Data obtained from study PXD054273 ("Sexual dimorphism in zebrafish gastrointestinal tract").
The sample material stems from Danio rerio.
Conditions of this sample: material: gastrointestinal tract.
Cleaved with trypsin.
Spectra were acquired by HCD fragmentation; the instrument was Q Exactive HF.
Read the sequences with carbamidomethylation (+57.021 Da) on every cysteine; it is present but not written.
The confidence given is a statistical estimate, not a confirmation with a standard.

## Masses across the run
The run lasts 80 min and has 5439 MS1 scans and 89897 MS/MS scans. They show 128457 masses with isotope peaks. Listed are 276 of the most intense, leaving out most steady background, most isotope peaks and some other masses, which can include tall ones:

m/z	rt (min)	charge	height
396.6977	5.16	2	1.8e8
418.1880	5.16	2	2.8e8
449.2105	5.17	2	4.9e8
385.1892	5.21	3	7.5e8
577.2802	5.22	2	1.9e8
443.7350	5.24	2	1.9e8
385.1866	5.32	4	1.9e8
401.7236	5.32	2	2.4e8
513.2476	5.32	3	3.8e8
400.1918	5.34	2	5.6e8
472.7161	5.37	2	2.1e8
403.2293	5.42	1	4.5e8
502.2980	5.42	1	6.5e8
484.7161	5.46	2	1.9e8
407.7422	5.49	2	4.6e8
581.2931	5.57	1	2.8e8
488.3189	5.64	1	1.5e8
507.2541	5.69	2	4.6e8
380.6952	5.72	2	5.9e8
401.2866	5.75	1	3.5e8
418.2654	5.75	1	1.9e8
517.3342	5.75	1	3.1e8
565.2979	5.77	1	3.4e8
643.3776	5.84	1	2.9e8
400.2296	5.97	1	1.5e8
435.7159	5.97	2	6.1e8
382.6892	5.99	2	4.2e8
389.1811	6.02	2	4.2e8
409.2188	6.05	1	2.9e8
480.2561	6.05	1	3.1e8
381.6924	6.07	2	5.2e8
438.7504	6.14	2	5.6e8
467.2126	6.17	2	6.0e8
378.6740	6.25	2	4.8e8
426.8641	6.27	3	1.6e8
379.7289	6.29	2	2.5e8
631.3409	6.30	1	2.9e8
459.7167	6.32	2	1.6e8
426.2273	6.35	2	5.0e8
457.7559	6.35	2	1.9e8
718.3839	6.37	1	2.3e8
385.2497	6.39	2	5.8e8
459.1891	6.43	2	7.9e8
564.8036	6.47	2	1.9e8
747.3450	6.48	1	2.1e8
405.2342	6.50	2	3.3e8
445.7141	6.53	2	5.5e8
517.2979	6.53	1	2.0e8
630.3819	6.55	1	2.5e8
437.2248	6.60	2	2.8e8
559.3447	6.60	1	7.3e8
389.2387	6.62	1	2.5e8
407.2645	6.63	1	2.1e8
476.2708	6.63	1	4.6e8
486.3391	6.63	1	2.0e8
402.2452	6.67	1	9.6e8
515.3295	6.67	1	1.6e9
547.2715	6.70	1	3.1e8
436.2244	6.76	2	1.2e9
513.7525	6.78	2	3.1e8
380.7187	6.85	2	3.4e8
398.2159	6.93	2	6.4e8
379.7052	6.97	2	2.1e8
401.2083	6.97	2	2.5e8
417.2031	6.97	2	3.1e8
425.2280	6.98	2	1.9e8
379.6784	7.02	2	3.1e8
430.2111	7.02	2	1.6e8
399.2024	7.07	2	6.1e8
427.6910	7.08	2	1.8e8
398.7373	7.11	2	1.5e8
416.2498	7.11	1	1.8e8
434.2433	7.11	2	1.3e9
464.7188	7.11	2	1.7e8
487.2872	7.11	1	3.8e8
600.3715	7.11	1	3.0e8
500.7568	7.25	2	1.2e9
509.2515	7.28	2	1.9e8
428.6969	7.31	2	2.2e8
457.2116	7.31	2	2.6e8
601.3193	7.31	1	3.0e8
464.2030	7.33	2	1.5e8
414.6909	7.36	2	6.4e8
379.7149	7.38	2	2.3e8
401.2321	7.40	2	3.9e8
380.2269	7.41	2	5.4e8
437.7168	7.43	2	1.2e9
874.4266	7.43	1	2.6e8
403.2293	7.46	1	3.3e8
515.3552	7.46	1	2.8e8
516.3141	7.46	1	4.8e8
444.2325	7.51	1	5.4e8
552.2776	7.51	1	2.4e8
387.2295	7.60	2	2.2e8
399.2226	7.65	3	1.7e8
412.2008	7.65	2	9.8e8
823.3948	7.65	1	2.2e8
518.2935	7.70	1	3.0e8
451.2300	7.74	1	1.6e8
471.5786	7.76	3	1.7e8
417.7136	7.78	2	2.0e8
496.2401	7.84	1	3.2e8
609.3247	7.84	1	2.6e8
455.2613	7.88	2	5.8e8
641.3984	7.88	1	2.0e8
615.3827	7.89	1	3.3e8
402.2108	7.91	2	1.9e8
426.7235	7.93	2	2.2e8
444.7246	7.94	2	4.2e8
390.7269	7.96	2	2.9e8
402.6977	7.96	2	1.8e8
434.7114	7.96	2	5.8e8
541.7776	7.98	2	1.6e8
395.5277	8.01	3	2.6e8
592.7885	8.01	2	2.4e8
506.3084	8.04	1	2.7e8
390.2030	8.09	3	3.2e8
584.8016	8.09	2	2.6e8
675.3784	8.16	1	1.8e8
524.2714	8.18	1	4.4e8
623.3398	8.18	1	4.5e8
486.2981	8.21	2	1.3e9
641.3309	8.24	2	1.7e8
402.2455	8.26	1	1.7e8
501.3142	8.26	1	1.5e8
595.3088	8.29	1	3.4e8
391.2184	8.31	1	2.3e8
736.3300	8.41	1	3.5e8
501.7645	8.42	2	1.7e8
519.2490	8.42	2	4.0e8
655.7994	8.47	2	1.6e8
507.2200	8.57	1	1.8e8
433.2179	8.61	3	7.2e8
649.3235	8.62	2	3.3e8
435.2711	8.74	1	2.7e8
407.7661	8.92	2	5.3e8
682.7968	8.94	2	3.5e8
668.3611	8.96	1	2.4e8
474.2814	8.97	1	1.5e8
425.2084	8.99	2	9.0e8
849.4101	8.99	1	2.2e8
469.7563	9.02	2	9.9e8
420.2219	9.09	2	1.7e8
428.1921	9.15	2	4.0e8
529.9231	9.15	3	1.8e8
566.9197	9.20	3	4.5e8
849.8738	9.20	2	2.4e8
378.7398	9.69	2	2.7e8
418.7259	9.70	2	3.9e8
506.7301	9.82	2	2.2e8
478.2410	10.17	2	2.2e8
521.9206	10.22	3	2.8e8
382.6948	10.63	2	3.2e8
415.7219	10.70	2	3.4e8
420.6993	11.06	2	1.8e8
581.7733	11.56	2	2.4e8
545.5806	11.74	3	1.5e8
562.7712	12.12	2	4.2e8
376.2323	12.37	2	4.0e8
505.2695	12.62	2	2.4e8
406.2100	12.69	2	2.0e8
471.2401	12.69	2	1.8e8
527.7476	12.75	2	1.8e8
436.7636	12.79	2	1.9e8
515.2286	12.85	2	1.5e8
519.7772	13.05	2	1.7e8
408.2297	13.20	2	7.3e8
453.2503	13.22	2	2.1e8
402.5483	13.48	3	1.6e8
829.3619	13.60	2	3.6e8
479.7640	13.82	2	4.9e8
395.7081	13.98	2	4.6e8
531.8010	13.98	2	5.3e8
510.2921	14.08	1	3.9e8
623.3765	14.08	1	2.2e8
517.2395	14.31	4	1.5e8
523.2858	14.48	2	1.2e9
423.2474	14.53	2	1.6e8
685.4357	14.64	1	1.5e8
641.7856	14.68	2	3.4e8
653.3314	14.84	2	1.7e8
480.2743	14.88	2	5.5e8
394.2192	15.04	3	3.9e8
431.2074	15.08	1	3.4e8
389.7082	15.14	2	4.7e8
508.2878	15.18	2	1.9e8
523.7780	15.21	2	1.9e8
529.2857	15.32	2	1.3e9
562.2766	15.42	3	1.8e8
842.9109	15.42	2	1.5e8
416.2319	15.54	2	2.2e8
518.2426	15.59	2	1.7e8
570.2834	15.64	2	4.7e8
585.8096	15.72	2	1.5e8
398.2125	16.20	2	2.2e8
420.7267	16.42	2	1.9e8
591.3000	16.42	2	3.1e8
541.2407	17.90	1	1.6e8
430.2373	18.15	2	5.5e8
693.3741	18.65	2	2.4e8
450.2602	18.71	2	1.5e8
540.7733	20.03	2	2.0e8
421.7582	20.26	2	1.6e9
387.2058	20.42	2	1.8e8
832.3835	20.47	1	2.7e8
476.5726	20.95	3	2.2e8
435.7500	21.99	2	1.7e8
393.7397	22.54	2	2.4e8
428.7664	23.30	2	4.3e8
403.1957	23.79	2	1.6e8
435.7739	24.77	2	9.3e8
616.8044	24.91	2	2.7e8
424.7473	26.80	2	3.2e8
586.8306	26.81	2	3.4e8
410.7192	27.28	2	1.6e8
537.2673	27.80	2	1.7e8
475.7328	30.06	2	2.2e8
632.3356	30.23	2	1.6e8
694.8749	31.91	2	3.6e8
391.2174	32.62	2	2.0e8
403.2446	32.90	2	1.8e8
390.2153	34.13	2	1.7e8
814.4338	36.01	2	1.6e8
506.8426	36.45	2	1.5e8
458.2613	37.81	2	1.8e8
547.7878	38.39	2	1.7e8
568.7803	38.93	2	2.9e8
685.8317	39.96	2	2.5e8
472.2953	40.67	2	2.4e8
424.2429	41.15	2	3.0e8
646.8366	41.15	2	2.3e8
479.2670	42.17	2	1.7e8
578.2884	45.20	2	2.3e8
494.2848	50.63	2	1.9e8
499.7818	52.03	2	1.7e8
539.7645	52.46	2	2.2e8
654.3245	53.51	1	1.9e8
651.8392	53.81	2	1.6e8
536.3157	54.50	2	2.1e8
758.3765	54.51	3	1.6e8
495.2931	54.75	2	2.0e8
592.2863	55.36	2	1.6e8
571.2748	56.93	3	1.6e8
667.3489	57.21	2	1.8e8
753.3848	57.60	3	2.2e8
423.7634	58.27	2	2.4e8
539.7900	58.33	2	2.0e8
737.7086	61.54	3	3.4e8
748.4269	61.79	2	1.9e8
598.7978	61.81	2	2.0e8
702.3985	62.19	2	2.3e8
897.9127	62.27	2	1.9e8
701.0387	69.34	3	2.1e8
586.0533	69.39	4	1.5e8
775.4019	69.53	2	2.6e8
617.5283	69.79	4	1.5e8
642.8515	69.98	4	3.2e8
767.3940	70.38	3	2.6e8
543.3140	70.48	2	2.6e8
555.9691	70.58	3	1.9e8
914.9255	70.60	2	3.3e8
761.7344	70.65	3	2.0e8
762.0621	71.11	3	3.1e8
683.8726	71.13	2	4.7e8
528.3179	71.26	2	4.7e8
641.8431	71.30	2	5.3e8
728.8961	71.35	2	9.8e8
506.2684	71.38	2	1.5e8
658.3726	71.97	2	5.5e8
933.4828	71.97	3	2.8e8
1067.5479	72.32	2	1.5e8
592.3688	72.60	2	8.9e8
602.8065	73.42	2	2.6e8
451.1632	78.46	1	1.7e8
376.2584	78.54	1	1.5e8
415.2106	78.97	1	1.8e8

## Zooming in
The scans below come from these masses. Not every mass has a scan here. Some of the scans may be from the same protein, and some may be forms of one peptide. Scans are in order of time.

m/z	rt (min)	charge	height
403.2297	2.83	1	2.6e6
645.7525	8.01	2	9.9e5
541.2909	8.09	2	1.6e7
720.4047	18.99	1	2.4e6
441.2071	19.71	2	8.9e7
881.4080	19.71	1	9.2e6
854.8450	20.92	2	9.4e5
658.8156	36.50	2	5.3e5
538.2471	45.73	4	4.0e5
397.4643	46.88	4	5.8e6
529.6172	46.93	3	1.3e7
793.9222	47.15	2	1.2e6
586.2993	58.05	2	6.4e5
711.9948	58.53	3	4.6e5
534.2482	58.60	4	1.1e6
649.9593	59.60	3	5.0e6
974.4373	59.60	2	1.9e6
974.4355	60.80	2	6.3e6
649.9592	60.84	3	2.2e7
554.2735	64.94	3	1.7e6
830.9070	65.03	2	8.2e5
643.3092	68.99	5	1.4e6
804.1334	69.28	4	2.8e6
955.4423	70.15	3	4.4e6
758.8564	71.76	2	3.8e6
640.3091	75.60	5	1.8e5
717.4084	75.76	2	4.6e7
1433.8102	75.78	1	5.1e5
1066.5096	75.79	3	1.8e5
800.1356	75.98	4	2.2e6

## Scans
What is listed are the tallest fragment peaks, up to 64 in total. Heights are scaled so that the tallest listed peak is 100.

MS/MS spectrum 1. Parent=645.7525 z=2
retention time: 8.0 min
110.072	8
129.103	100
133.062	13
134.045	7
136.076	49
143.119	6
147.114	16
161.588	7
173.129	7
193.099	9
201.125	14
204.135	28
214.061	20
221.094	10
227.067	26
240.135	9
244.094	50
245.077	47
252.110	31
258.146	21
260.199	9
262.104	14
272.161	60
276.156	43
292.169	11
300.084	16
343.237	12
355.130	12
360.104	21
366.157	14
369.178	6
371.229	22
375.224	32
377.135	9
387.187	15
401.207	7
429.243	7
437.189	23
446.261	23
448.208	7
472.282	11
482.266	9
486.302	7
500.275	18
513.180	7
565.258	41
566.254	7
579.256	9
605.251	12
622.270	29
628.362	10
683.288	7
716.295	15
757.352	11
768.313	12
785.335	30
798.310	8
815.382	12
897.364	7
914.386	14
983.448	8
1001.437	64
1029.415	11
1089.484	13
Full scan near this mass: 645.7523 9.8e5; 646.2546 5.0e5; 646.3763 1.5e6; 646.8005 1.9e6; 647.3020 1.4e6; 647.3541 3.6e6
Matched peaks: 134.045 y1, 262.104 y2, 377.135 y3, 252.110 b2, 366.157 b3, 437.189 b4, 565.258 b5, 622.270 b6, 785.335 b7, 914.386 b8, 1029.415 b9, 244.094 y2-H2O, 245.077 y2-NH3, 360.104 y3-NH3, 605.251 b6-NH3, 768.313 b7-NH3, 897.364 b8-NH3, 110.072 immonium H, 136.076 immonium Y
Putative peptide: NHNAQGYEDQD
Match confidence: near certain
From: Sucrase-isomaltase, intestinal (si, A0AC58HWA7)

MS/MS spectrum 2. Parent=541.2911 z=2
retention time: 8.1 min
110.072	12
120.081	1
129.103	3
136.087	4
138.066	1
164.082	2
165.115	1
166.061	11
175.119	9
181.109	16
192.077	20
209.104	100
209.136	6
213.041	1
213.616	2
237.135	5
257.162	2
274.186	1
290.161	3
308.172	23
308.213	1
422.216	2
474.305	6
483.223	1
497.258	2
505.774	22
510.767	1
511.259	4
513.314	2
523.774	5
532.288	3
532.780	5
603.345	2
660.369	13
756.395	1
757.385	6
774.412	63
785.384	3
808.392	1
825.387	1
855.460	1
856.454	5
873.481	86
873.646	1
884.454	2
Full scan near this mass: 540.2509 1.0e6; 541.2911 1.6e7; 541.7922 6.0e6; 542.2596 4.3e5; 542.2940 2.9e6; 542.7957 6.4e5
Matched peaks: 175.119 y1, 274.186 y2, 474.305 y4, 603.345 y5, 660.369 y6, 774.412 y7, 873.481 y8, 505.774 y9++, 209.104 b2, 308.172 b3, 422.216 b4, 808.392 b8, 257.162 y2-NH3, 756.395 y7-H2O, 757.385 y7-NH3, 856.454 y8-NH3, 497.258 y9-NH3++, 290.161 b3-H2O, 181.109 a2, 532.288 prec-H2O++, 532.780 prec-NH3++, 237.135 internal HV, 110.072 immonium H
Putative peptide: AHVNGETVVR
Match confidence: near certain
From: Sucrase-isomaltase, intestinal (si, A0AC58HWA7)

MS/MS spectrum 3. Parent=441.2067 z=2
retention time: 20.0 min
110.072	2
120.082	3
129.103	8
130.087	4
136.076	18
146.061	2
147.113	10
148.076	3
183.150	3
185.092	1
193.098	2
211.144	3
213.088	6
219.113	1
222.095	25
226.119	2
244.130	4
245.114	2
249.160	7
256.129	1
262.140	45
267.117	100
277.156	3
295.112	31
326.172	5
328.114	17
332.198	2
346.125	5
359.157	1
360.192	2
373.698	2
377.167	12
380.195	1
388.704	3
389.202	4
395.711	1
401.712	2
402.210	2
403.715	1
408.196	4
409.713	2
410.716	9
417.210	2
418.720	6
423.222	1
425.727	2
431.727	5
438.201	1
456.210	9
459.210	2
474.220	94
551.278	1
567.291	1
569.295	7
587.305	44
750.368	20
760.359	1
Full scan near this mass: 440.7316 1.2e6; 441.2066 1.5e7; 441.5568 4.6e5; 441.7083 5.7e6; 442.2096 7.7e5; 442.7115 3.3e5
Matched peaks: 147.113 y1, 262.140 y2, 377.167 y3, 474.220 y4, 587.305 y5, 750.368 y6, 295.112 b2, 408.196 b3, 129.103 y1-H2O, 130.087 y1-NH3, 244.130 y2-H2O, 245.114 y2-NH3, 359.157 y3-H2O, 456.210 y4-H2O, 569.295 y5-H2O, 267.117 a2, 183.150 internal LP-CO, 185.092 internal PD-CO, 211.144 internal LP, 213.088 internal PD, 249.160 internal YL-CO, 277.156 internal YL, 326.172 internal LPD, 328.114 internal PDD, 136.076 immonium Y
Putative peptide: MYLPDDK
Match confidence: near certain
From: Sucrase-isomaltase, intestinal (si, A0AC58HWA7)

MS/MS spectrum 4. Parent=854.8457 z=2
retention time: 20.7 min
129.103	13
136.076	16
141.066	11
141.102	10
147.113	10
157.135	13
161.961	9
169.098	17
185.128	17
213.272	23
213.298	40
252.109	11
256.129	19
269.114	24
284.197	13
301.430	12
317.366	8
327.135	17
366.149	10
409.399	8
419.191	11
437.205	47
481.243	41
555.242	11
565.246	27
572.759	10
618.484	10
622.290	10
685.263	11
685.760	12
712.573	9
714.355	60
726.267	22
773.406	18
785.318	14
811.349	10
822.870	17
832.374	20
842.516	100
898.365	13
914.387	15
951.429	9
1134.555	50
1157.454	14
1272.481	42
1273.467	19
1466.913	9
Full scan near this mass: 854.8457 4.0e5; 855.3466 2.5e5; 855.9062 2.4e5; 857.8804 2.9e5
Compared with scan 1, the neutral mass is about 418.19 Da heavier. Shared peaks include that scan's b2, b3, b5, b7 and b8.
Matched peaks: 269.114 y2, 437.205 y4, 252.109 b2, 366.149 b3, 565.246 b5, 785.318 b7, 914.387 b8, 1157.454 b10, 1272.481 b11, 685.263 b12++, 419.191 y4-H2O, 256.129 internal PAS, 136.076 immonium Y, 685.760 b12++ 13C
Putative peptide: NHNAQGYEDQDPASY
Match confidence: very likely
From: Sucrase-isomaltase, intestinal (si, A0AC58HWA7)

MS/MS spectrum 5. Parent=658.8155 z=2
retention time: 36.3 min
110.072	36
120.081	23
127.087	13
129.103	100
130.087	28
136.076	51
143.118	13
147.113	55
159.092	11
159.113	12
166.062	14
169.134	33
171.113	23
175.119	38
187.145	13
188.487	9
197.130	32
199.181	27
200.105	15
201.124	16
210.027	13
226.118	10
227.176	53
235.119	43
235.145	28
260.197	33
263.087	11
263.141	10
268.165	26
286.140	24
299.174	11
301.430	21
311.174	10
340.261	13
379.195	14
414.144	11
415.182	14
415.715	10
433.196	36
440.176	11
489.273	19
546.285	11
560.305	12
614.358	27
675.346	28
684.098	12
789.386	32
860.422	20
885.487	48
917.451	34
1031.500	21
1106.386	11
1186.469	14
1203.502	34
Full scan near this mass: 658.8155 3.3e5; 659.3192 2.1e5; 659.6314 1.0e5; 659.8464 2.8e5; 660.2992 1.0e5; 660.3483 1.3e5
Matched peaks: 147.113 y1, 260.197 y2, 489.273 y4, 675.346 y5, 789.386 y6, 860.422 y7, 917.451 y8, 1031.500 y9, 171.113 b2, 286.140 b3, 129.103 y1-H2O, 130.087 y1-NH3, 440.176 b5-NH3, 143.118 a2, 159.092 immonium W
Putative peptide: LGDNGANWNDIK
Match confidence: near certain
From: Sucrase-isomaltase, intestinal (si, A0AC58HWA7)

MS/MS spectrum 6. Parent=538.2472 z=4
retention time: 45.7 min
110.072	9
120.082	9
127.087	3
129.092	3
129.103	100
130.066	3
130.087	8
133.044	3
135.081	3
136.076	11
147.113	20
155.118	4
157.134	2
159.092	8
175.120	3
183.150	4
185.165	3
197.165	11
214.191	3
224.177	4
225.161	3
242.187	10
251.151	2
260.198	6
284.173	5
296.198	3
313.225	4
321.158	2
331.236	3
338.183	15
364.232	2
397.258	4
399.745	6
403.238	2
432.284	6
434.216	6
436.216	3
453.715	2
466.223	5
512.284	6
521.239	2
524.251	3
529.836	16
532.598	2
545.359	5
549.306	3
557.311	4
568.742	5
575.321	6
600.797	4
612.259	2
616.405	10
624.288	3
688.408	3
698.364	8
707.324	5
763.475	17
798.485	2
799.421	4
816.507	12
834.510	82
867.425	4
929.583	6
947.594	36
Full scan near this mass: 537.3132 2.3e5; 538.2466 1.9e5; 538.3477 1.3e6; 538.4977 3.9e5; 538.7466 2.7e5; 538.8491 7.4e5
Matched peaks: 147.113 y1, 284.173 y2, 397.258 y3, 512.284 y4, 698.364 y5, 799.421 y6, 624.288 b5, 568.742 b9++, 612.259 b10++, 129.103 y1-H2O, 130.087 y1-NH3, 183.150 a2, 110.072 immonium H, 120.082 immonium F, 136.076 immonium Y, 159.092 immonium W
Putative peptide: PLM(+15.99)HEFYSDSQTWDIHK
Match confidence: very likely
Close rivals: P(+15.99)LMHEFYSDSQTWDIHK (long shot)
The site of the modification is ambiguous.
From: Sucrase-isomaltase, intestinal (si, A0AC58HWA7)

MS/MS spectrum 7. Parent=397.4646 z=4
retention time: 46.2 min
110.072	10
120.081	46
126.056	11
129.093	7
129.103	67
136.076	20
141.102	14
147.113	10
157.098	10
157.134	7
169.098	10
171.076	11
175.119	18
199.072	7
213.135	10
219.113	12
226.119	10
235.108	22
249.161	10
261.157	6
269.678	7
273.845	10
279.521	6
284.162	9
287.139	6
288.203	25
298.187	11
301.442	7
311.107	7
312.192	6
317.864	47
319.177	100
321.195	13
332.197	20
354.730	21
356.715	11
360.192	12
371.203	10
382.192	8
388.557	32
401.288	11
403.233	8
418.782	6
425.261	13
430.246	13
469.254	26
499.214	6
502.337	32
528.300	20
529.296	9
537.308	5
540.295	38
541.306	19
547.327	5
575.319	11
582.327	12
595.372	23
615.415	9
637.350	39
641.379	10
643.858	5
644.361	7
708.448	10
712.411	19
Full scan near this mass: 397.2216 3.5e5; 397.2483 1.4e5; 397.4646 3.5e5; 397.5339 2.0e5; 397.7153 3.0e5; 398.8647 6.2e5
Matched peaks: 175.119 y1, 288.203 y2, 425.261 y3, 213.135 y3++, 269.678 y4++, 595.372 y5, 298.187 y5++, 708.448 y6, 354.730 y6++, 418.782 y7++, 279.521 y7+++, 317.864 y8+++, 582.327 y10++, 388.557 y10+++, 311.107 b2, 360.192 b3-CH4SO, 110.072 immonium H, 136.076 immonium Y
Putative peptide: M(+15.99)YLPDDKLGLHLR
Match confidence: near certain
From: Sucrase-isomaltase, intestinal (si, A0AC58HWA7)

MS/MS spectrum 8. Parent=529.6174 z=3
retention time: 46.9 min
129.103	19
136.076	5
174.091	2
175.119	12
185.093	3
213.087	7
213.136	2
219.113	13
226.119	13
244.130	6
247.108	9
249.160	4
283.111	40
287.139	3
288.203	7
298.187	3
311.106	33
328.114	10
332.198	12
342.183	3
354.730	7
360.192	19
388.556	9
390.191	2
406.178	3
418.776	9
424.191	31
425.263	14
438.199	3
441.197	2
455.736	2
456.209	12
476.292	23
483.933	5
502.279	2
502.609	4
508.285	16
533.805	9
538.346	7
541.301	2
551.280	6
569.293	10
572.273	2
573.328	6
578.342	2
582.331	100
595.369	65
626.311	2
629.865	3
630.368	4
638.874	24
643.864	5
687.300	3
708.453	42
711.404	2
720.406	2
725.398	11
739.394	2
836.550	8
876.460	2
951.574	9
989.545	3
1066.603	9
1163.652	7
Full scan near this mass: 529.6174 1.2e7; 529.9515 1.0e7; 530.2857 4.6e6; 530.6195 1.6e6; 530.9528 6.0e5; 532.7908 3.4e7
The same neutral mass as scan 7, at another charge. Recurring here: that scan's y3++, y5, y5++, y6, y6++, y7++, y10++ and y10+++.
Matched peaks: 175.119 y1, 288.203 y2, 425.263 y3, 213.136 y3++, 538.346 y4, 595.369 y5, 298.187 y5++, 708.453 y6, 354.730 y6++, 836.550 y7, 418.776 y7++, 951.574 y8, 476.292 y8++, 1066.603 y9, 533.805 y9++, 1163.652 y10, 582.331 y10++, 388.556 y10+++, 638.874 y11++, 720.406 y12++, 311.106 b2, 424.191 b3, 578.342 y5-NH3, 573.328 y10-H2O++, 629.865 y11-H2O++, 711.404 y12-H2O++, 247.108 b2-CH4SO, 360.192 b3-CH4SO, 406.178 b3-H2O, 572.273 b5-CH4SO, 687.300 b6-CH4SO, 283.111 a2, 508.285 prec-CH4SO+++, 185.093 internal PD-CO, 213.087 internal PD, 244.130 internal DK, 328.114 internal PDD, 441.197 internal LPDD, 456.209 internal PDDK, 569.293 internal PDDKL, 626.311 internal PDDKLG, 136.076 immonium Y, 630.368 y11-H2O++ 13C
Putative peptide: M(+15.99)YLPDDKLGLHLR
Match confidence: near certain
From: Sucrase-isomaltase, intestinal (si, A0AC58HWA7)

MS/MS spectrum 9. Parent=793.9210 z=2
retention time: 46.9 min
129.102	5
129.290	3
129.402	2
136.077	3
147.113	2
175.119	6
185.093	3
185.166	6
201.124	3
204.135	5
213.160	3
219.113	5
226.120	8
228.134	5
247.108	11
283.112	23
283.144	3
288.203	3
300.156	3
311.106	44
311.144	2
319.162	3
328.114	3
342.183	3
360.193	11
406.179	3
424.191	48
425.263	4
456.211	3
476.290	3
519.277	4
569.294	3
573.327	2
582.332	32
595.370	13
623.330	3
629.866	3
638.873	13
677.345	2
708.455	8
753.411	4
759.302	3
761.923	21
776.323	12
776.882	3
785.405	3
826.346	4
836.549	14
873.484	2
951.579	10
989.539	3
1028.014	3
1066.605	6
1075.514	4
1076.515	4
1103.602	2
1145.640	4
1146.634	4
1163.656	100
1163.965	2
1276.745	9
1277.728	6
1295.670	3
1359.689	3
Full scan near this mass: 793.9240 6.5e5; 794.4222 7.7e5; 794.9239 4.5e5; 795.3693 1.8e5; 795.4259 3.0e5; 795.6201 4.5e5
The same neutral mass as scan 7, at another charge. Shared peaks include that scan's b2, y1, y2, y3, y5, y6 and y10++.
Matched peaks: 175.119 y1, 288.203 y2, 425.263 y3, 595.370 y5, 708.455 y6, 836.549 y7, 951.579 y8, 476.290 y8++, 1066.605 y9, 1163.656 y10, 582.332 y10++, 1276.745 y11, 638.873 y11++, 311.106 b2, 424.191 b3, 1145.640 y10-H2O, 1146.634 y10-NH3, 573.327 y10-H2O++, 629.866 y11-H2O++, 247.108 b2-CH4SO, 360.193 b3-CH4SO, 406.179 b3-H2O, 283.112 a2, 761.923 prec-CH4SO++, 785.405 prec-NH3++, 328.114 internal PDD, 456.211 internal PDDK, 569.294 internal PDDKL, 136.077 immonium Y
Putative peptide: M(+15.99)YLPDDKLGLHLR
Match confidence: near certain
From: Sucrase-isomaltase, intestinal (si, A0AC58HWA7)

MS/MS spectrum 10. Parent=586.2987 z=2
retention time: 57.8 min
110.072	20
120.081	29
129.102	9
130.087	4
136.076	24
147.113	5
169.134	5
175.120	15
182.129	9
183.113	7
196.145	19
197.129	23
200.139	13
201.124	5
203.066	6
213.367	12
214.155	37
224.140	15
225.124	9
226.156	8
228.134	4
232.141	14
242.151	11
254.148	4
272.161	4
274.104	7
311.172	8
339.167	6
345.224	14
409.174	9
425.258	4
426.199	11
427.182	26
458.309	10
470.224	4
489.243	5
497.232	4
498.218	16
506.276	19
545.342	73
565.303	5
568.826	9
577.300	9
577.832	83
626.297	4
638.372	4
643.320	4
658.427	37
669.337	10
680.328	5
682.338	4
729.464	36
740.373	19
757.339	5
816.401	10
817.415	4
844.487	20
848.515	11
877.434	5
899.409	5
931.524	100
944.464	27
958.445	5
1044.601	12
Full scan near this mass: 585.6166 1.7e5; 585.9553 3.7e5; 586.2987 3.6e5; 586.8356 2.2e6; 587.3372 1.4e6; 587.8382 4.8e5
Matched peaks: 175.120 y1, 506.276 y4, 669.337 y5, 816.401 y6, 944.464 y8, 228.134 b2, 489.243 y4-NH3, 339.167 b4-NH3, 200.139 a2, 577.300 prec-H2O++, 120.081 immonium F, 136.076 immonium Y
Putative peptide: QVGAFYPFSR
Match confidence: likely
From: Sucrase-isomaltase, intestinal (si, A0AC58HWA7), if the peptide is right

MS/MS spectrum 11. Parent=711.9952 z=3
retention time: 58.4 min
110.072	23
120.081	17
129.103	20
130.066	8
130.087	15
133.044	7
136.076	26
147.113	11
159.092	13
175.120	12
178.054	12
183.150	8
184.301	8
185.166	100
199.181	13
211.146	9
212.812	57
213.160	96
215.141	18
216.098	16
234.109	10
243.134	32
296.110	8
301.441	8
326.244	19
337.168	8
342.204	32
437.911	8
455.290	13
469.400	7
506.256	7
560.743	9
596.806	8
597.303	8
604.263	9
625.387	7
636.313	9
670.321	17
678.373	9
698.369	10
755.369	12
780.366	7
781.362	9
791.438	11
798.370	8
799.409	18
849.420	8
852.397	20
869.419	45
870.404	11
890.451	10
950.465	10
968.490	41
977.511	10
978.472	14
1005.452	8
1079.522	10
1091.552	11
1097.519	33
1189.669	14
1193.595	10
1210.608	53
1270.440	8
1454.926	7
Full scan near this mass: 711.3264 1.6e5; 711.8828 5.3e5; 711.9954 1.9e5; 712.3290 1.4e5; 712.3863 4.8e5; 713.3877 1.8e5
Relative to scan 6, this peptide measures about 16.00 Da lighter. Recurring here: scan 6's y1, y5 and y6. Shifted by that mass, divided by the ion's charge: scan 6's b9++ to 560.743, b10++ to 604.263.
Matched peaks: 147.113 y1, 698.369 y5, 799.409 y6, 211.146 b2, 755.369 b6, 1005.452 b8, 560.743 b9++, 604.263 b10++, 129.103 y1-H2O, 130.087 y1-NH3, 183.150 a2, 110.072 immonium H, 120.081 immonium F, 136.076 immonium Y, 159.092 immonium W
Putative peptide: PLMHEFYSDSQTWDIHK
Match confidence: very likely
From: Sucrase-isomaltase, intestinal (si, A0AC58HWA7)

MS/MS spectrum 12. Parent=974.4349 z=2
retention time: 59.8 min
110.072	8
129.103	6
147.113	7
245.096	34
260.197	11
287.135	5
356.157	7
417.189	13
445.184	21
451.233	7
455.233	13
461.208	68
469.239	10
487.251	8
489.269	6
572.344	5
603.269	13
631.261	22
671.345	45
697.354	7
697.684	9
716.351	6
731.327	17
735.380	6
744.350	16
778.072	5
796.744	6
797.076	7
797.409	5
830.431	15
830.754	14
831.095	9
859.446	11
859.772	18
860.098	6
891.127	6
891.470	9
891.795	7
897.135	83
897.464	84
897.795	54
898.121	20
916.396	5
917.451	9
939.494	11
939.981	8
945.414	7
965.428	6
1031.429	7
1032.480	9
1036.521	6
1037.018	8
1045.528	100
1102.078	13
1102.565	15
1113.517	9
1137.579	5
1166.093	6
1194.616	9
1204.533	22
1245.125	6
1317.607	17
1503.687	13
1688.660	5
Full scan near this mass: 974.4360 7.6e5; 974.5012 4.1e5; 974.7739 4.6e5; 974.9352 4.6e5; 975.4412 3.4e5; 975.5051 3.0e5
Compared with scan 5, the neutral mass is about 631.24 Da heavier. Shared peaks include scan 5's y1, y2, y4 and y8.
Matched peaks: 147.113 y1, 260.197 y2, 489.269 y4, 917.451 y8, 1032.480 y9, 1204.533 y11, 1317.607 y12, 1503.687 y13, 445.184 b4, 631.261 b5, 744.350 b6, 916.396 b8, 1031.429 b9, 1688.660 b15, 129.103 y1-H2O, 417.189 a4, 603.269 a5, 716.351 a6, 965.428 prec-H2O++, 110.072 immonium H
Putative peptide: YSGHWLGDN(+0.98)GANWNDIK
Match confidence: near certain
From: Sucrase-isomaltase, intestinal (si, A0AC58HWA7)

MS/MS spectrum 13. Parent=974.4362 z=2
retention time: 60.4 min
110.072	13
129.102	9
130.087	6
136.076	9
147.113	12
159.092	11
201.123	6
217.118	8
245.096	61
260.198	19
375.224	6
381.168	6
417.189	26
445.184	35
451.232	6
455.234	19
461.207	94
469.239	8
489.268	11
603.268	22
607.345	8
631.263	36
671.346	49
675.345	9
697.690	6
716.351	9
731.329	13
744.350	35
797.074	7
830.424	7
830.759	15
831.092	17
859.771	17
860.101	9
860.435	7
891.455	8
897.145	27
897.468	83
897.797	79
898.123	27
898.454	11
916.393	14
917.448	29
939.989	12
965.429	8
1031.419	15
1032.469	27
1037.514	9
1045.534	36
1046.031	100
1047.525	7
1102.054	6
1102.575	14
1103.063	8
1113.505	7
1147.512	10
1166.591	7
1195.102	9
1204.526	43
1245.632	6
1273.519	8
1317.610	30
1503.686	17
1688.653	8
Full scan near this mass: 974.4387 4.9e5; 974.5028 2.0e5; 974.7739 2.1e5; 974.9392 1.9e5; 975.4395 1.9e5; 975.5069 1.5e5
Same precursor as scan 12. Recurring here: that scan's y1, y2, y4, y8, y9, y11, y12 and y13.
Matched peaks: 147.113 y1, 260.198 y2, 375.224 y3, 489.268 y4, 675.345 y5, 860.435 y7, 917.448 y8, 1032.469 y9, 1147.512 y10, 1204.526 y11, 1317.610 y12, 1503.686 y13, 445.184 b4, 631.263 b5, 744.350 b6, 916.393 b8, 1031.419 b9, 1273.519 b12, 1688.653 b15, 129.102 y1-H2O, 130.087 y1-NH3, 417.189 a4, 603.268 a5, 716.351 a6, 965.429 prec-H2O++, 381.168 internal GHW, 110.072 immonium H, 136.076 immonium Y, 159.092 immonium W
Putative peptide: YSGHWLGDN(+0.98)GANWNDIK
Match confidence: near certain
From: Sucrase-isomaltase, intestinal (si, A0AC58HWA7)

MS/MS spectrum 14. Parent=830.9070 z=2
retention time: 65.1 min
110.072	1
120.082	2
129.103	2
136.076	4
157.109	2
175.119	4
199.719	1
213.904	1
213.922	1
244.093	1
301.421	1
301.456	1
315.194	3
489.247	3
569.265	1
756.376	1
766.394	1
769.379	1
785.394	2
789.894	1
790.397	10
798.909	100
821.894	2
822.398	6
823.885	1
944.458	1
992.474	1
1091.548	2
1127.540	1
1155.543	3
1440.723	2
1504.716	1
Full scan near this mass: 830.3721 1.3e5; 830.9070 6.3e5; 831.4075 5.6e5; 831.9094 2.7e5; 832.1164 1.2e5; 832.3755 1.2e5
Matched peaks: 175.119 y1, 944.458 y8, 1504.716 y12, 992.474 b8, 1155.543 b9, 157.109 y1-H2O, 489.247 y4-NH3, 1091.548 b9-CH4SO, 569.265 b9-H2O++, 315.194 a2, 1127.540 a9, 798.909 prec-CH4SO++, 821.894 prec-H2O++, 822.398 prec-NH3++, 120.082 immonium F, 136.076 immonium Y
Putative peptide: RWM(+15.99)QVGAFYPFSR
Match confidence: very likely
From: Sucrase-isomaltase, intestinal (si, A0AC58HWA7)

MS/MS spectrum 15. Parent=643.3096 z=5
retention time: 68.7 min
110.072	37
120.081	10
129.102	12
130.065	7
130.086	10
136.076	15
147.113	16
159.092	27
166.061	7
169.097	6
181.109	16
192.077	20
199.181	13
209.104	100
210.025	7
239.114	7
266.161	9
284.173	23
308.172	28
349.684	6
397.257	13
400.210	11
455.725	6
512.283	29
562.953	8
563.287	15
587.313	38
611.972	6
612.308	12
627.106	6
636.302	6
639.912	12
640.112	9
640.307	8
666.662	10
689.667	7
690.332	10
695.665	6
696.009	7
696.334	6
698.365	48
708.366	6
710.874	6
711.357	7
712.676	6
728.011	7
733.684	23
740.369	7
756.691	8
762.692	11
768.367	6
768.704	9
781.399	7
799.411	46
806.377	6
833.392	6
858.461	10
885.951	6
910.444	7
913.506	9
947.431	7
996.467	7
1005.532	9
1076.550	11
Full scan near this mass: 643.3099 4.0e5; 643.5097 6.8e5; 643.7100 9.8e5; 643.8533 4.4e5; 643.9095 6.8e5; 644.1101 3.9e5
Relative to scan 6, this peptide measures about 1062.55 Da heavier. Shared peaks include that scan's y1, y2, y3, y4, y5 and y6.
Matched peaks: 147.113 y1, 284.173 y2, 397.257 y3, 512.283 y4, 698.365 y5, 349.684 y5++, 799.411 y6, 400.210 y6++, 209.104 b2, 308.172 b3, 710.874 b13++, 562.953 b15+++, 611.972 b16+++, 733.684 b19+++, 762.692 b20+++, 129.102 y1-H2O, 130.086 y1-NH3, 266.161 y2-H2O, 781.399 y6-H2O, 910.444 y7-NH3, 455.725 y7-NH3++, 181.109 a2, 639.912 prec-NH3^5, 110.072 immonium H, 120.081 immonium F, 136.076 immonium Y, 159.092 immonium W, 563.287 b15+++ 13C, 612.308 b16+++ 13C, 640.112 prec-NH3^5 13C, 640.307 prec-NH3^5 13C2
Putative peptide: AHVNGETVVRPLM(+15.99)HEFYSDSQTWDIHK
Match confidence: near certain
From: Sucrase-isomaltase, intestinal (si, A0AC58HWA7)

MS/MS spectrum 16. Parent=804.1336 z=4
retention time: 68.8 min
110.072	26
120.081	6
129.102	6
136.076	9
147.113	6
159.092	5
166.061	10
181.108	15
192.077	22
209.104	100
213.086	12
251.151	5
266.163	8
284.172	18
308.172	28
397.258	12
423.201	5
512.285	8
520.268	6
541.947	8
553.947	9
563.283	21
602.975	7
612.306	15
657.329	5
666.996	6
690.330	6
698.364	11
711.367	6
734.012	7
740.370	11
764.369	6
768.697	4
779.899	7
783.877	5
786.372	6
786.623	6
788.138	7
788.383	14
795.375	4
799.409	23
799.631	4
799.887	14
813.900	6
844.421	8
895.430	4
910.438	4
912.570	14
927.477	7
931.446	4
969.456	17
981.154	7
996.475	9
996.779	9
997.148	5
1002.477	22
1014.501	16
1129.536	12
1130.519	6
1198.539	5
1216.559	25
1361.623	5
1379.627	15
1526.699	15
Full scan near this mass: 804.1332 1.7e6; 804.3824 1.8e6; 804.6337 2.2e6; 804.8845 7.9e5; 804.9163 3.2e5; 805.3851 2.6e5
Compared with scan 15, the neutral mass is about 0.99 Da heavier. Recurring here: scan 15's b2, b3, y1, y2, y3, y4, y5 and y6. Moved by the same mass, divided by the ion's charge: scan 15's b13++ to 711.367, b15+++ to 563.283, b16+++ to 612.306, b19+++ to 734.012.
Matched peaks: 147.113 y1, 284.172 y2, 397.258 y3, 512.285 y4, 698.364 y5, 799.409 y6, 927.477 y7, 1014.501 y8, 1129.536 y9, 1216.559 y10, 1379.627 y11, 1526.699 y12, 969.456 y24+++, 1002.477 y25+++, 786.372 y26++++, 209.104 b2, 308.172 b3, 423.201 b4, 711.367 b13++, 779.899 b14++, 520.268 b14+++, 844.421 b15++, 563.283 b15+++, 612.306 b16+++, 734.012 b19+++, 129.102 y1-H2O, 266.163 y2-H2O, 910.438 y7-NH3, 1198.539 y10-H2O, 1361.623 y11-H2O, 181.108 a2, 788.138 prec-CH4SO++++, 799.631 prec-H2O++++, 799.887 prec-NH3++++, 251.151 internal IH, 110.072 immonium H, 120.081 immonium F, 136.076 immonium Y, 159.092 immonium W, 786.623 y26++++ 13C, 788.383 prec-CH4SO++++ 13C
Putative peptide: AHVN(+0.98)GETVVRPLM(+15.99)HEFYSDSQTWDIHK
Match confidence: very likely
Close rivals: AHVN(+0.98)GETVVRP(+15.99)LMHEFYSDSQTWDIHK (long shot)
The site of the modification is ambiguous.
From: Sucrase-isomaltase, intestinal (si, A0AC58HWA7)

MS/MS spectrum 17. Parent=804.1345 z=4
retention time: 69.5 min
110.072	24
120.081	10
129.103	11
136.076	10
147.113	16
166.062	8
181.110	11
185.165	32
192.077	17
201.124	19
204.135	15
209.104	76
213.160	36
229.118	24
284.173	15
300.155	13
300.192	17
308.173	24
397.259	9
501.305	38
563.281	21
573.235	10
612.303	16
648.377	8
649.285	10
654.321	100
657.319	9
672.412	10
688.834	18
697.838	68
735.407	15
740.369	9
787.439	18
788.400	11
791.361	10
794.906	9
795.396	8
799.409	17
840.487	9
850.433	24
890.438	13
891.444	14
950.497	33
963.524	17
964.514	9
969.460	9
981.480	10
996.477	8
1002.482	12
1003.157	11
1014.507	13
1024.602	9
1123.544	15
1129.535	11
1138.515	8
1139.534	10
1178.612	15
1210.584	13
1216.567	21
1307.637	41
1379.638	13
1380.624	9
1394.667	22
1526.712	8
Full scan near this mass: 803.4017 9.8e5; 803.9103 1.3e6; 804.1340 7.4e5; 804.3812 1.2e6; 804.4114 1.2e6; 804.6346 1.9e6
The same precursor as scan 16. Recurring here: that scan's y6, y8, y9, y10, y11, y12, y24+++ and y25+++.
Matched peaks: 147.113 y1, 284.173 y2, 397.259 y3, 799.409 y6, 1014.507 y8, 1129.535 y9, 1216.567 y10, 1379.638 y11, 1526.712 y12, 969.460 y24+++, 1002.482 y25+++, 209.104 b2, 308.173 b3, 563.281 b15+++, 612.303 b16+++, 129.103 y1-H2O, 791.361 b8-H2O, 890.438 b9-H2O, 181.110 a2, 300.192 internal TVV, 110.072 immonium H, 120.081 immonium F, 136.076 immonium Y, 891.444 b9-H2O 13C
Putative peptide: AHVN(+0.98)GETVVRPLM(+15.99)HEFYSDSQTWDIHK
Match confidence: toss-up
Close rivals: AHVNGETVVRPLM(+15.99)HEFYSDSQTWDIHK picked at isotope +1 (long shot); AHVN(+0.98)GETVVRP(+15.99)LMHEFYSDSQTWDIHK (long shot)
From: Sucrase-isomaltase, intestinal (si, A0AC58HWA7), if the peptide is right

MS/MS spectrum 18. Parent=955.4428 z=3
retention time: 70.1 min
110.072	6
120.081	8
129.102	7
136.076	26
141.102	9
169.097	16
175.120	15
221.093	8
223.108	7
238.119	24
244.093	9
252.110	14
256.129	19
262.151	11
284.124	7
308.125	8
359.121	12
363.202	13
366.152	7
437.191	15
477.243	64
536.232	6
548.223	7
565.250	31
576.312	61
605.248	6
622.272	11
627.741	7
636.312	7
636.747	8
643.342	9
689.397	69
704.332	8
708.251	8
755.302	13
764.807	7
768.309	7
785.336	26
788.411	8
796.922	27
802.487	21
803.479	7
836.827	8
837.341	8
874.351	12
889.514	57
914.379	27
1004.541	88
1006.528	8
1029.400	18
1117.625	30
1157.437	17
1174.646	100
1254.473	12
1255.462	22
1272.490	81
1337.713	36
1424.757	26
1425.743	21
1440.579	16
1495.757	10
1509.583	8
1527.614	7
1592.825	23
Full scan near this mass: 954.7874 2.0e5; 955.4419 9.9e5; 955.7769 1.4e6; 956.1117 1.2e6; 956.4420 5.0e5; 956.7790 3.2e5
Against scan 4, this peptide measures about 1155.63 Da heavier. Shared peaks include scan 4's b2, b3, b5, b7, b8 and b11. Moved by the same mass: that scan's y2 to 1424.757 (y13 here), y4 to 1592.825 (y15 here).
Matched peaks: 175.120 y1, 262.151 y2, 363.202 y3, 477.243 y4, 576.312 y5, 689.397 y6, 802.487 y7, 889.514 y8, 1004.541 y9, 1117.625 y10, 1174.646 y11, 1337.713 y12, 1424.757 y13, 1592.825 y15, 796.922 y15++, 252.110 b2, 366.152 b3, 437.191 b4, 565.250 b5, 622.272 b6, 785.336 b7, 914.379 b8, 1029.400 b9, 1272.490 b11, 636.747 b11++, 1440.579 b13, 1527.614 b14, 874.351 b16++, 788.411 y15-NH3++, 548.223 b5-NH3, 605.248 b6-NH3, 768.309 b7-NH3, 1254.473 b11-H2O, 1255.462 b11-NH3, 627.741 b11-H2O++, 755.302 b14-H2O++, 141.102 internal PA-CO, 169.097 internal PA, 221.093 internal GY, 238.119 internal PAS-H2O, 244.093 internal DQ, 256.129 internal PAS, 284.124 internal DPA, 308.125 internal SYG, 359.121 internal DQD, 110.072 immonium H, 136.076 immonium Y
Putative peptide: NHNAQGYEDQDPASYGLDSLLVNTSR
Match confidence: near certain
From: Sucrase-isomaltase, intestinal (si, A0AC58HWA7)

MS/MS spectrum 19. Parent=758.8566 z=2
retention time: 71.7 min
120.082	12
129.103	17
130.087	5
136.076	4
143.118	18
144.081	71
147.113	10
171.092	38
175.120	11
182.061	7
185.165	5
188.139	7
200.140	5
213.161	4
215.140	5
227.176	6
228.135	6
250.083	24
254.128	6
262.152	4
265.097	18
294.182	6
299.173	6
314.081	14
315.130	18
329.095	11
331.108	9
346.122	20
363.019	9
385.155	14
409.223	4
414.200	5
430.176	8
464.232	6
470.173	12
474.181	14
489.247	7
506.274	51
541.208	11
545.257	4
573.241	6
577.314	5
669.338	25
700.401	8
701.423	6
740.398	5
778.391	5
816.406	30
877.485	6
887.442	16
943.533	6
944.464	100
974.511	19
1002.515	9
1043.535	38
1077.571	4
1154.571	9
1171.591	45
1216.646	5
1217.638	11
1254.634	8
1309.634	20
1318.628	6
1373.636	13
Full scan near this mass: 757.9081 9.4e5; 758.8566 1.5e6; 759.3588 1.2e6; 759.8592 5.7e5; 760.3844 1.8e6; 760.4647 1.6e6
Matched peaks: 175.120 y1, 262.152 y2, 409.223 y3, 506.274 y4, 669.338 y5, 816.406 y6, 887.442 y7, 944.464 y8, 1043.535 y9, 1171.591 y10, 346.122 b2, 474.181 b3, 489.247 y4-NH3, 1154.571 y10-NH3, 200.140 internal QV-CO, 228.135 internal QV, 120.082 immonium F, 136.076 immonium Y
Putative peptide: (+27.99)-WMQVGAFYPFSR
Match confidence: very likely
From: Sucrase-isomaltase, intestinal (si, A0AC58HWA7)

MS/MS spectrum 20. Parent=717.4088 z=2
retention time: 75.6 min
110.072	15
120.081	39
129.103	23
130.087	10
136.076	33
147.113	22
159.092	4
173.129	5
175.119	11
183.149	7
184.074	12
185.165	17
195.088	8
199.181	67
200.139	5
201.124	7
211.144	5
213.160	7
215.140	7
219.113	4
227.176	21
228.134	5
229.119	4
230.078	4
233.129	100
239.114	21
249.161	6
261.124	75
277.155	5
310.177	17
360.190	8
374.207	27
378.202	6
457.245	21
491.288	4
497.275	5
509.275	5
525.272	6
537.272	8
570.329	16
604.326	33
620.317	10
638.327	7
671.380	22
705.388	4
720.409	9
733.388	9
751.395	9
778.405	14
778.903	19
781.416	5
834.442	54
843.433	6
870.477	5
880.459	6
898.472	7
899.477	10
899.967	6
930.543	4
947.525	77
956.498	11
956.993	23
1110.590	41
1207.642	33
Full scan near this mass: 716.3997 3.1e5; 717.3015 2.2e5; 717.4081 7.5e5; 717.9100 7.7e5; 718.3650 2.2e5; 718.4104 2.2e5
Matched peaks: 147.113 y1, 310.177 y2, 457.245 y3, 570.329 y4, 671.380 y5, 834.442 y6, 947.525 y7, 1110.590 y8, 1207.642 y9, 604.326 y9++, 227.176 b2, 129.103 y1-H2O, 130.087 y1-NH3, 199.181 a2, 183.149 internal LP-CO, 211.144 internal LP, 215.140 internal TL, 233.129 internal PY-CO, 249.161 internal YL-CO, 261.124 internal PY, 277.155 internal YL, 360.190 internal LYT-H2O, 374.207 internal LPY, 378.202 internal LYT, 491.288 internal LYTL, 525.272 internal YTLF, 537.272 internal PYLY, 120.081 immonium F, 136.076 immonium Y
Putative peptide: LLPYLYTLFYK
Match confidence: near certain
From: Sucrase-isomaltase, intestinal (si, A0AC58HWA7)

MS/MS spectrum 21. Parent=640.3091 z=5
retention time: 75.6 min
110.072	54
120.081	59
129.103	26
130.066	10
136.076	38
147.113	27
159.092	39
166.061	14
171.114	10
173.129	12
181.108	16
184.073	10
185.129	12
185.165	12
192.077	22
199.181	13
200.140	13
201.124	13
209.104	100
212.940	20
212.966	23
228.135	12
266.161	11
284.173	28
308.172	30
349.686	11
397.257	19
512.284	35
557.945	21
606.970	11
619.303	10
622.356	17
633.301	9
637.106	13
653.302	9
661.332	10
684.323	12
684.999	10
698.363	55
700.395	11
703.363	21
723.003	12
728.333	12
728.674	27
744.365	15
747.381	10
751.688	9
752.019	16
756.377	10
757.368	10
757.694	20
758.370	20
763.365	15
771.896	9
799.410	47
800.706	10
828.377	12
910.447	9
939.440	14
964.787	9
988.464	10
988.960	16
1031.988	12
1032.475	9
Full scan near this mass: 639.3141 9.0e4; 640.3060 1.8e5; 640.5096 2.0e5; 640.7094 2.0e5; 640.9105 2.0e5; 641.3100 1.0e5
Relative to scan 16, the neutral mass is about 16.00 Da lighter. Recurring here: that scan's b2, b3, y1, y2, y3, y4, y5 and y6. Shifted by that mass, divided by the ion's charge: that scan's b13++ to 703.363, b14++ to 771.896, b15+++ to 557.945, b16+++ to 606.970, b19+++ to 728.674.
Matched peaks: 147.113 y1, 284.173 y2, 397.257 y3, 512.284 y4, 698.363 y5, 349.686 y5++, 799.410 y6, 828.377 y13++, 209.104 b2, 308.172 b3, 703.363 b13++, 771.896 b14++, 557.945 b15+++, 606.970 b16+++, 661.332 b17+++, 728.674 b19+++, 757.694 b20+++, 129.103 y1-H2O, 266.161 y2-H2O, 910.447 y7-NH3, 181.108 a2, 173.129 internal TV-CO, 201.124 internal TV, 110.072 immonium H, 120.081 immonium F, 136.076 immonium Y, 159.092 immonium W
Putative peptide: AHVN(+0.98)GETVVRPLMHEFYSDSQTWDIHK
Match confidence: very likely
From: Sucrase-isomaltase, intestinal (si, A0AC58HWA7)

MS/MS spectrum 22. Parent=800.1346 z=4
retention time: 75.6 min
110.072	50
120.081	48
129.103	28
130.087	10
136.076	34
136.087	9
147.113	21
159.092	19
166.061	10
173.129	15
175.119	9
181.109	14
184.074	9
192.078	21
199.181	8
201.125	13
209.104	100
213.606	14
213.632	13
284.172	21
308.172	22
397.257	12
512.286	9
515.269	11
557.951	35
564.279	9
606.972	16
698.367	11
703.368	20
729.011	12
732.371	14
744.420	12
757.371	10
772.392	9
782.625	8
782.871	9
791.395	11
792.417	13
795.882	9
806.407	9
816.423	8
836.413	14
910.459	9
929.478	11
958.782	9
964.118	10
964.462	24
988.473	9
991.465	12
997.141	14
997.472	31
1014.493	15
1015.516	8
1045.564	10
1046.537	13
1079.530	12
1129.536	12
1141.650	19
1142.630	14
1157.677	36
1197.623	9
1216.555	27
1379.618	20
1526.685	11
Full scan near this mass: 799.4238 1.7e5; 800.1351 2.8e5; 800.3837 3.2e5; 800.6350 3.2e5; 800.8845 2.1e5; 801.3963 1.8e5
The same neutral mass as scan 21, at another charge and at about the same time. The peaks in common include scan 21's b13++, b15+++, b16+++, y1, y2, y3, y4 and y5.
Matched peaks: 147.113 y1, 284.172 y2, 397.257 y3, 512.286 y4, 698.367 y5, 1014.493 y8, 1129.536 y9, 1216.555 y10, 1379.618 y11, 1526.685 y12, 964.118 y24+++, 997.141 y25+++, 209.104 b2, 308.172 b3, 703.368 b13++, 836.413 b15++, 557.951 b15+++, 606.972 b16+++, 991.465 b17++, 129.103 y1-H2O, 130.087 y1-NH3, 910.459 y7-NH3, 997.472 y8-NH3, 1046.537 b10-H2O, 181.109 a2, 795.882 prec-NH3++++, 173.129 internal TV-CO, 201.125 internal TV, 110.072 immonium H, 120.081 immonium F, 136.076 immonium Y, 159.092 immonium W
Putative peptide: AHVN(+0.98)GETVVRPLMHEFYSDSQTWDIHK
Match confidence: likely
From: Sucrase-isomaltase, intestinal (si, A0AC58HWA7), if the peptide is right

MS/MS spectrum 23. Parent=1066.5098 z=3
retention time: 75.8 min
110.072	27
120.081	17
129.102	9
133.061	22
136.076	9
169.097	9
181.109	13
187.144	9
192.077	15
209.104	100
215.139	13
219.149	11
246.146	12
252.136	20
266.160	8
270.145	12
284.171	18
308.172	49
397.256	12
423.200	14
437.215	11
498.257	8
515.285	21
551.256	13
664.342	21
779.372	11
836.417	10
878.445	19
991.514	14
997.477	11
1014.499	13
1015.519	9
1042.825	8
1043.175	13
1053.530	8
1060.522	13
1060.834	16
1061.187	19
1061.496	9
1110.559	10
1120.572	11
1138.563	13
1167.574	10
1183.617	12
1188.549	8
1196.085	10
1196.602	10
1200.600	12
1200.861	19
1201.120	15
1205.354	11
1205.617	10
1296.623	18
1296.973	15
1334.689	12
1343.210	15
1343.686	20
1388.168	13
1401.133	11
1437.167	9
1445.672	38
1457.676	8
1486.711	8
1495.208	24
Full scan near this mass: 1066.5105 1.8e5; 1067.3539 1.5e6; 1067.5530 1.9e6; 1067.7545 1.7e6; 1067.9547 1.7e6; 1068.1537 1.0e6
The same neutral mass as scan 21, at another charge and at about the same time. Shared peaks include that scan's b2, b3, y2 and y3.
Matched peaks: 284.171 y2, 397.256 y3, 1014.499 y8, 1388.168 y23++, 1445.672 y24++, 1495.208 y25++, 1042.825 y26+++, 209.104 b2, 308.172 b3, 423.200 b4, 836.417 b15++, 1401.133 b24++, 1457.676 b25++, 129.102 y1-H2O, 266.160 y2-H2O, 997.477 y8-NH3, 1437.167 y24-NH3++, 1486.711 y25-NH3++, 181.109 a2, 1060.834 prec-NH3+++, 110.072 immonium H, 120.081 immonium F, 136.076 immonium Y
Putative peptide: AHVN(+0.98)GETVVRPLMHEFYSDSQTWDIHK
Match confidence: very likely
From: Sucrase-isomaltase, intestinal (si, A0AC58HWA7)

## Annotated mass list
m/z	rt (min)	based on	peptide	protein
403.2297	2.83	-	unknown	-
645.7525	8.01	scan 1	NHNAQGYEDQD	Sucrase-isomaltase, intestinal (A0AC58HWA7)
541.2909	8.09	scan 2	AHVNGETVVR	Sucrase-isomaltase, intestinal (A0AC58HWA7)
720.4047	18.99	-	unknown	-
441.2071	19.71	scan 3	MYLPDDK	Sucrase-isomaltase, intestinal (A0AC58HWA7)
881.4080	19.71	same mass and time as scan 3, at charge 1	MYLPDDK	Sucrase-isomaltase, intestinal (A0AC58HWA7)
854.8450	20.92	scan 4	NHNAQGYEDQDPASY	Sucrase-isomaltase, intestinal (A0AC58HWA7)
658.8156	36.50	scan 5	LGDNGANWNDIK	Sucrase-isomaltase, intestinal (A0AC58HWA7)
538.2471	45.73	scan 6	PLM(+15.99)HEFYSDSQTWDIHK (site uncertain)	Sucrase-isomaltase, intestinal (A0AC58HWA7)
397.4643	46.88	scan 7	M(+15.99)YLPDDKLGLHLR	Sucrase-isomaltase, intestinal (A0AC58HWA7)
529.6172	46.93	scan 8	M(+15.99)YLPDDKLGLHLR	Sucrase-isomaltase, intestinal (A0AC58HWA7)
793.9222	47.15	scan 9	M(+15.99)YLPDDKLGLHLR	Sucrase-isomaltase, intestinal (A0AC58HWA7)
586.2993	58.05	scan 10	QVGAFYPFSR (uncertain)	Sucrase-isomaltase, intestinal (A0AC58HWA7), if the peptide is right
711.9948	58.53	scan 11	PLMHEFYSDSQTWDIHK	Sucrase-isomaltase, intestinal (A0AC58HWA7)
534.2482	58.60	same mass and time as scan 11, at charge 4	PLMHEFYSDSQTWDIHK	Sucrase-isomaltase, intestinal (A0AC58HWA7)
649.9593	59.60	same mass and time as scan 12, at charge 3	YSGHWLGDN(+0.98)GANWNDIK	Sucrase-isomaltase, intestinal (A0AC58HWA7)
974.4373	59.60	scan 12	YSGHWLGDN(+0.98)GANWNDIK	Sucrase-isomaltase, intestinal (A0AC58HWA7)
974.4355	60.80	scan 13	YSGHWLGDN(+0.98)GANWNDIK	Sucrase-isomaltase, intestinal (A0AC58HWA7)
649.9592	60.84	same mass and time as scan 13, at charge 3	YSGHWLGDN(+0.98)GANWNDIK	Sucrase-isomaltase, intestinal (A0AC58HWA7)
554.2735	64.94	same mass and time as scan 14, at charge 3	RWM(+15.99)QVGAFYPFSR	Sucrase-isomaltase, intestinal (A0AC58HWA7)
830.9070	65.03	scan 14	RWM(+15.99)QVGAFYPFSR	Sucrase-isomaltase, intestinal (A0AC58HWA7)
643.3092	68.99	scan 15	AHVNGETVVRPLM(+15.99)HEFYSDSQTWDIHK	Sucrase-isomaltase, intestinal (A0AC58HWA7)
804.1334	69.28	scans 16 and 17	AHVN(+0.98)GETVVRPLM(+15.99)HEFYSDSQTWDIHK (site uncertain)	Sucrase-isomaltase, intestinal (A0AC58HWA7)
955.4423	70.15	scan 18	NHNAQGYEDQDPASYGLDSLLVNTSR	Sucrase-isomaltase, intestinal (A0AC58HWA7)
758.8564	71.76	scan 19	(+27.99)-WMQVGAFYPFSR	Sucrase-isomaltase, intestinal (A0AC58HWA7)
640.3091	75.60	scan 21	AHVN(+0.98)GETVVRPLMHEFYSDSQTWDIHK	Sucrase-isomaltase, intestinal (A0AC58HWA7)
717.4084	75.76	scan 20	LLPYLYTLFYK	Sucrase-isomaltase, intestinal (A0AC58HWA7)
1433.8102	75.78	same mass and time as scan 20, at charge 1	LLPYLYTLFYK	Sucrase-isomaltase, intestinal (A0AC58HWA7)
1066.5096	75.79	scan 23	AHVN(+0.98)GETVVRPLMHEFYSDSQTWDIHK	Sucrase-isomaltase, intestinal (A0AC58HWA7)
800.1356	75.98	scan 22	AHVN(+0.98)GETVVRPLMHEFYSDSQTWDIHK (uncertain)	Sucrase-isomaltase, intestinal (A0AC58HWA7), if the peptide is right

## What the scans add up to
- Scans 1, 2, 3, 4, 5, 6, 7, 8, 9, 11, 12, 13, 14, 15, 16, 18, 19, 20, 21 and 23: 13 peptides of Sucrase-isomaltase, intestinal (si, A0AC58HWA7). These scans cover residues 584-600, 635-673, 682-719 and 767-779 of its 1809 residues. Scans 10, 17 and 22 may belong here too.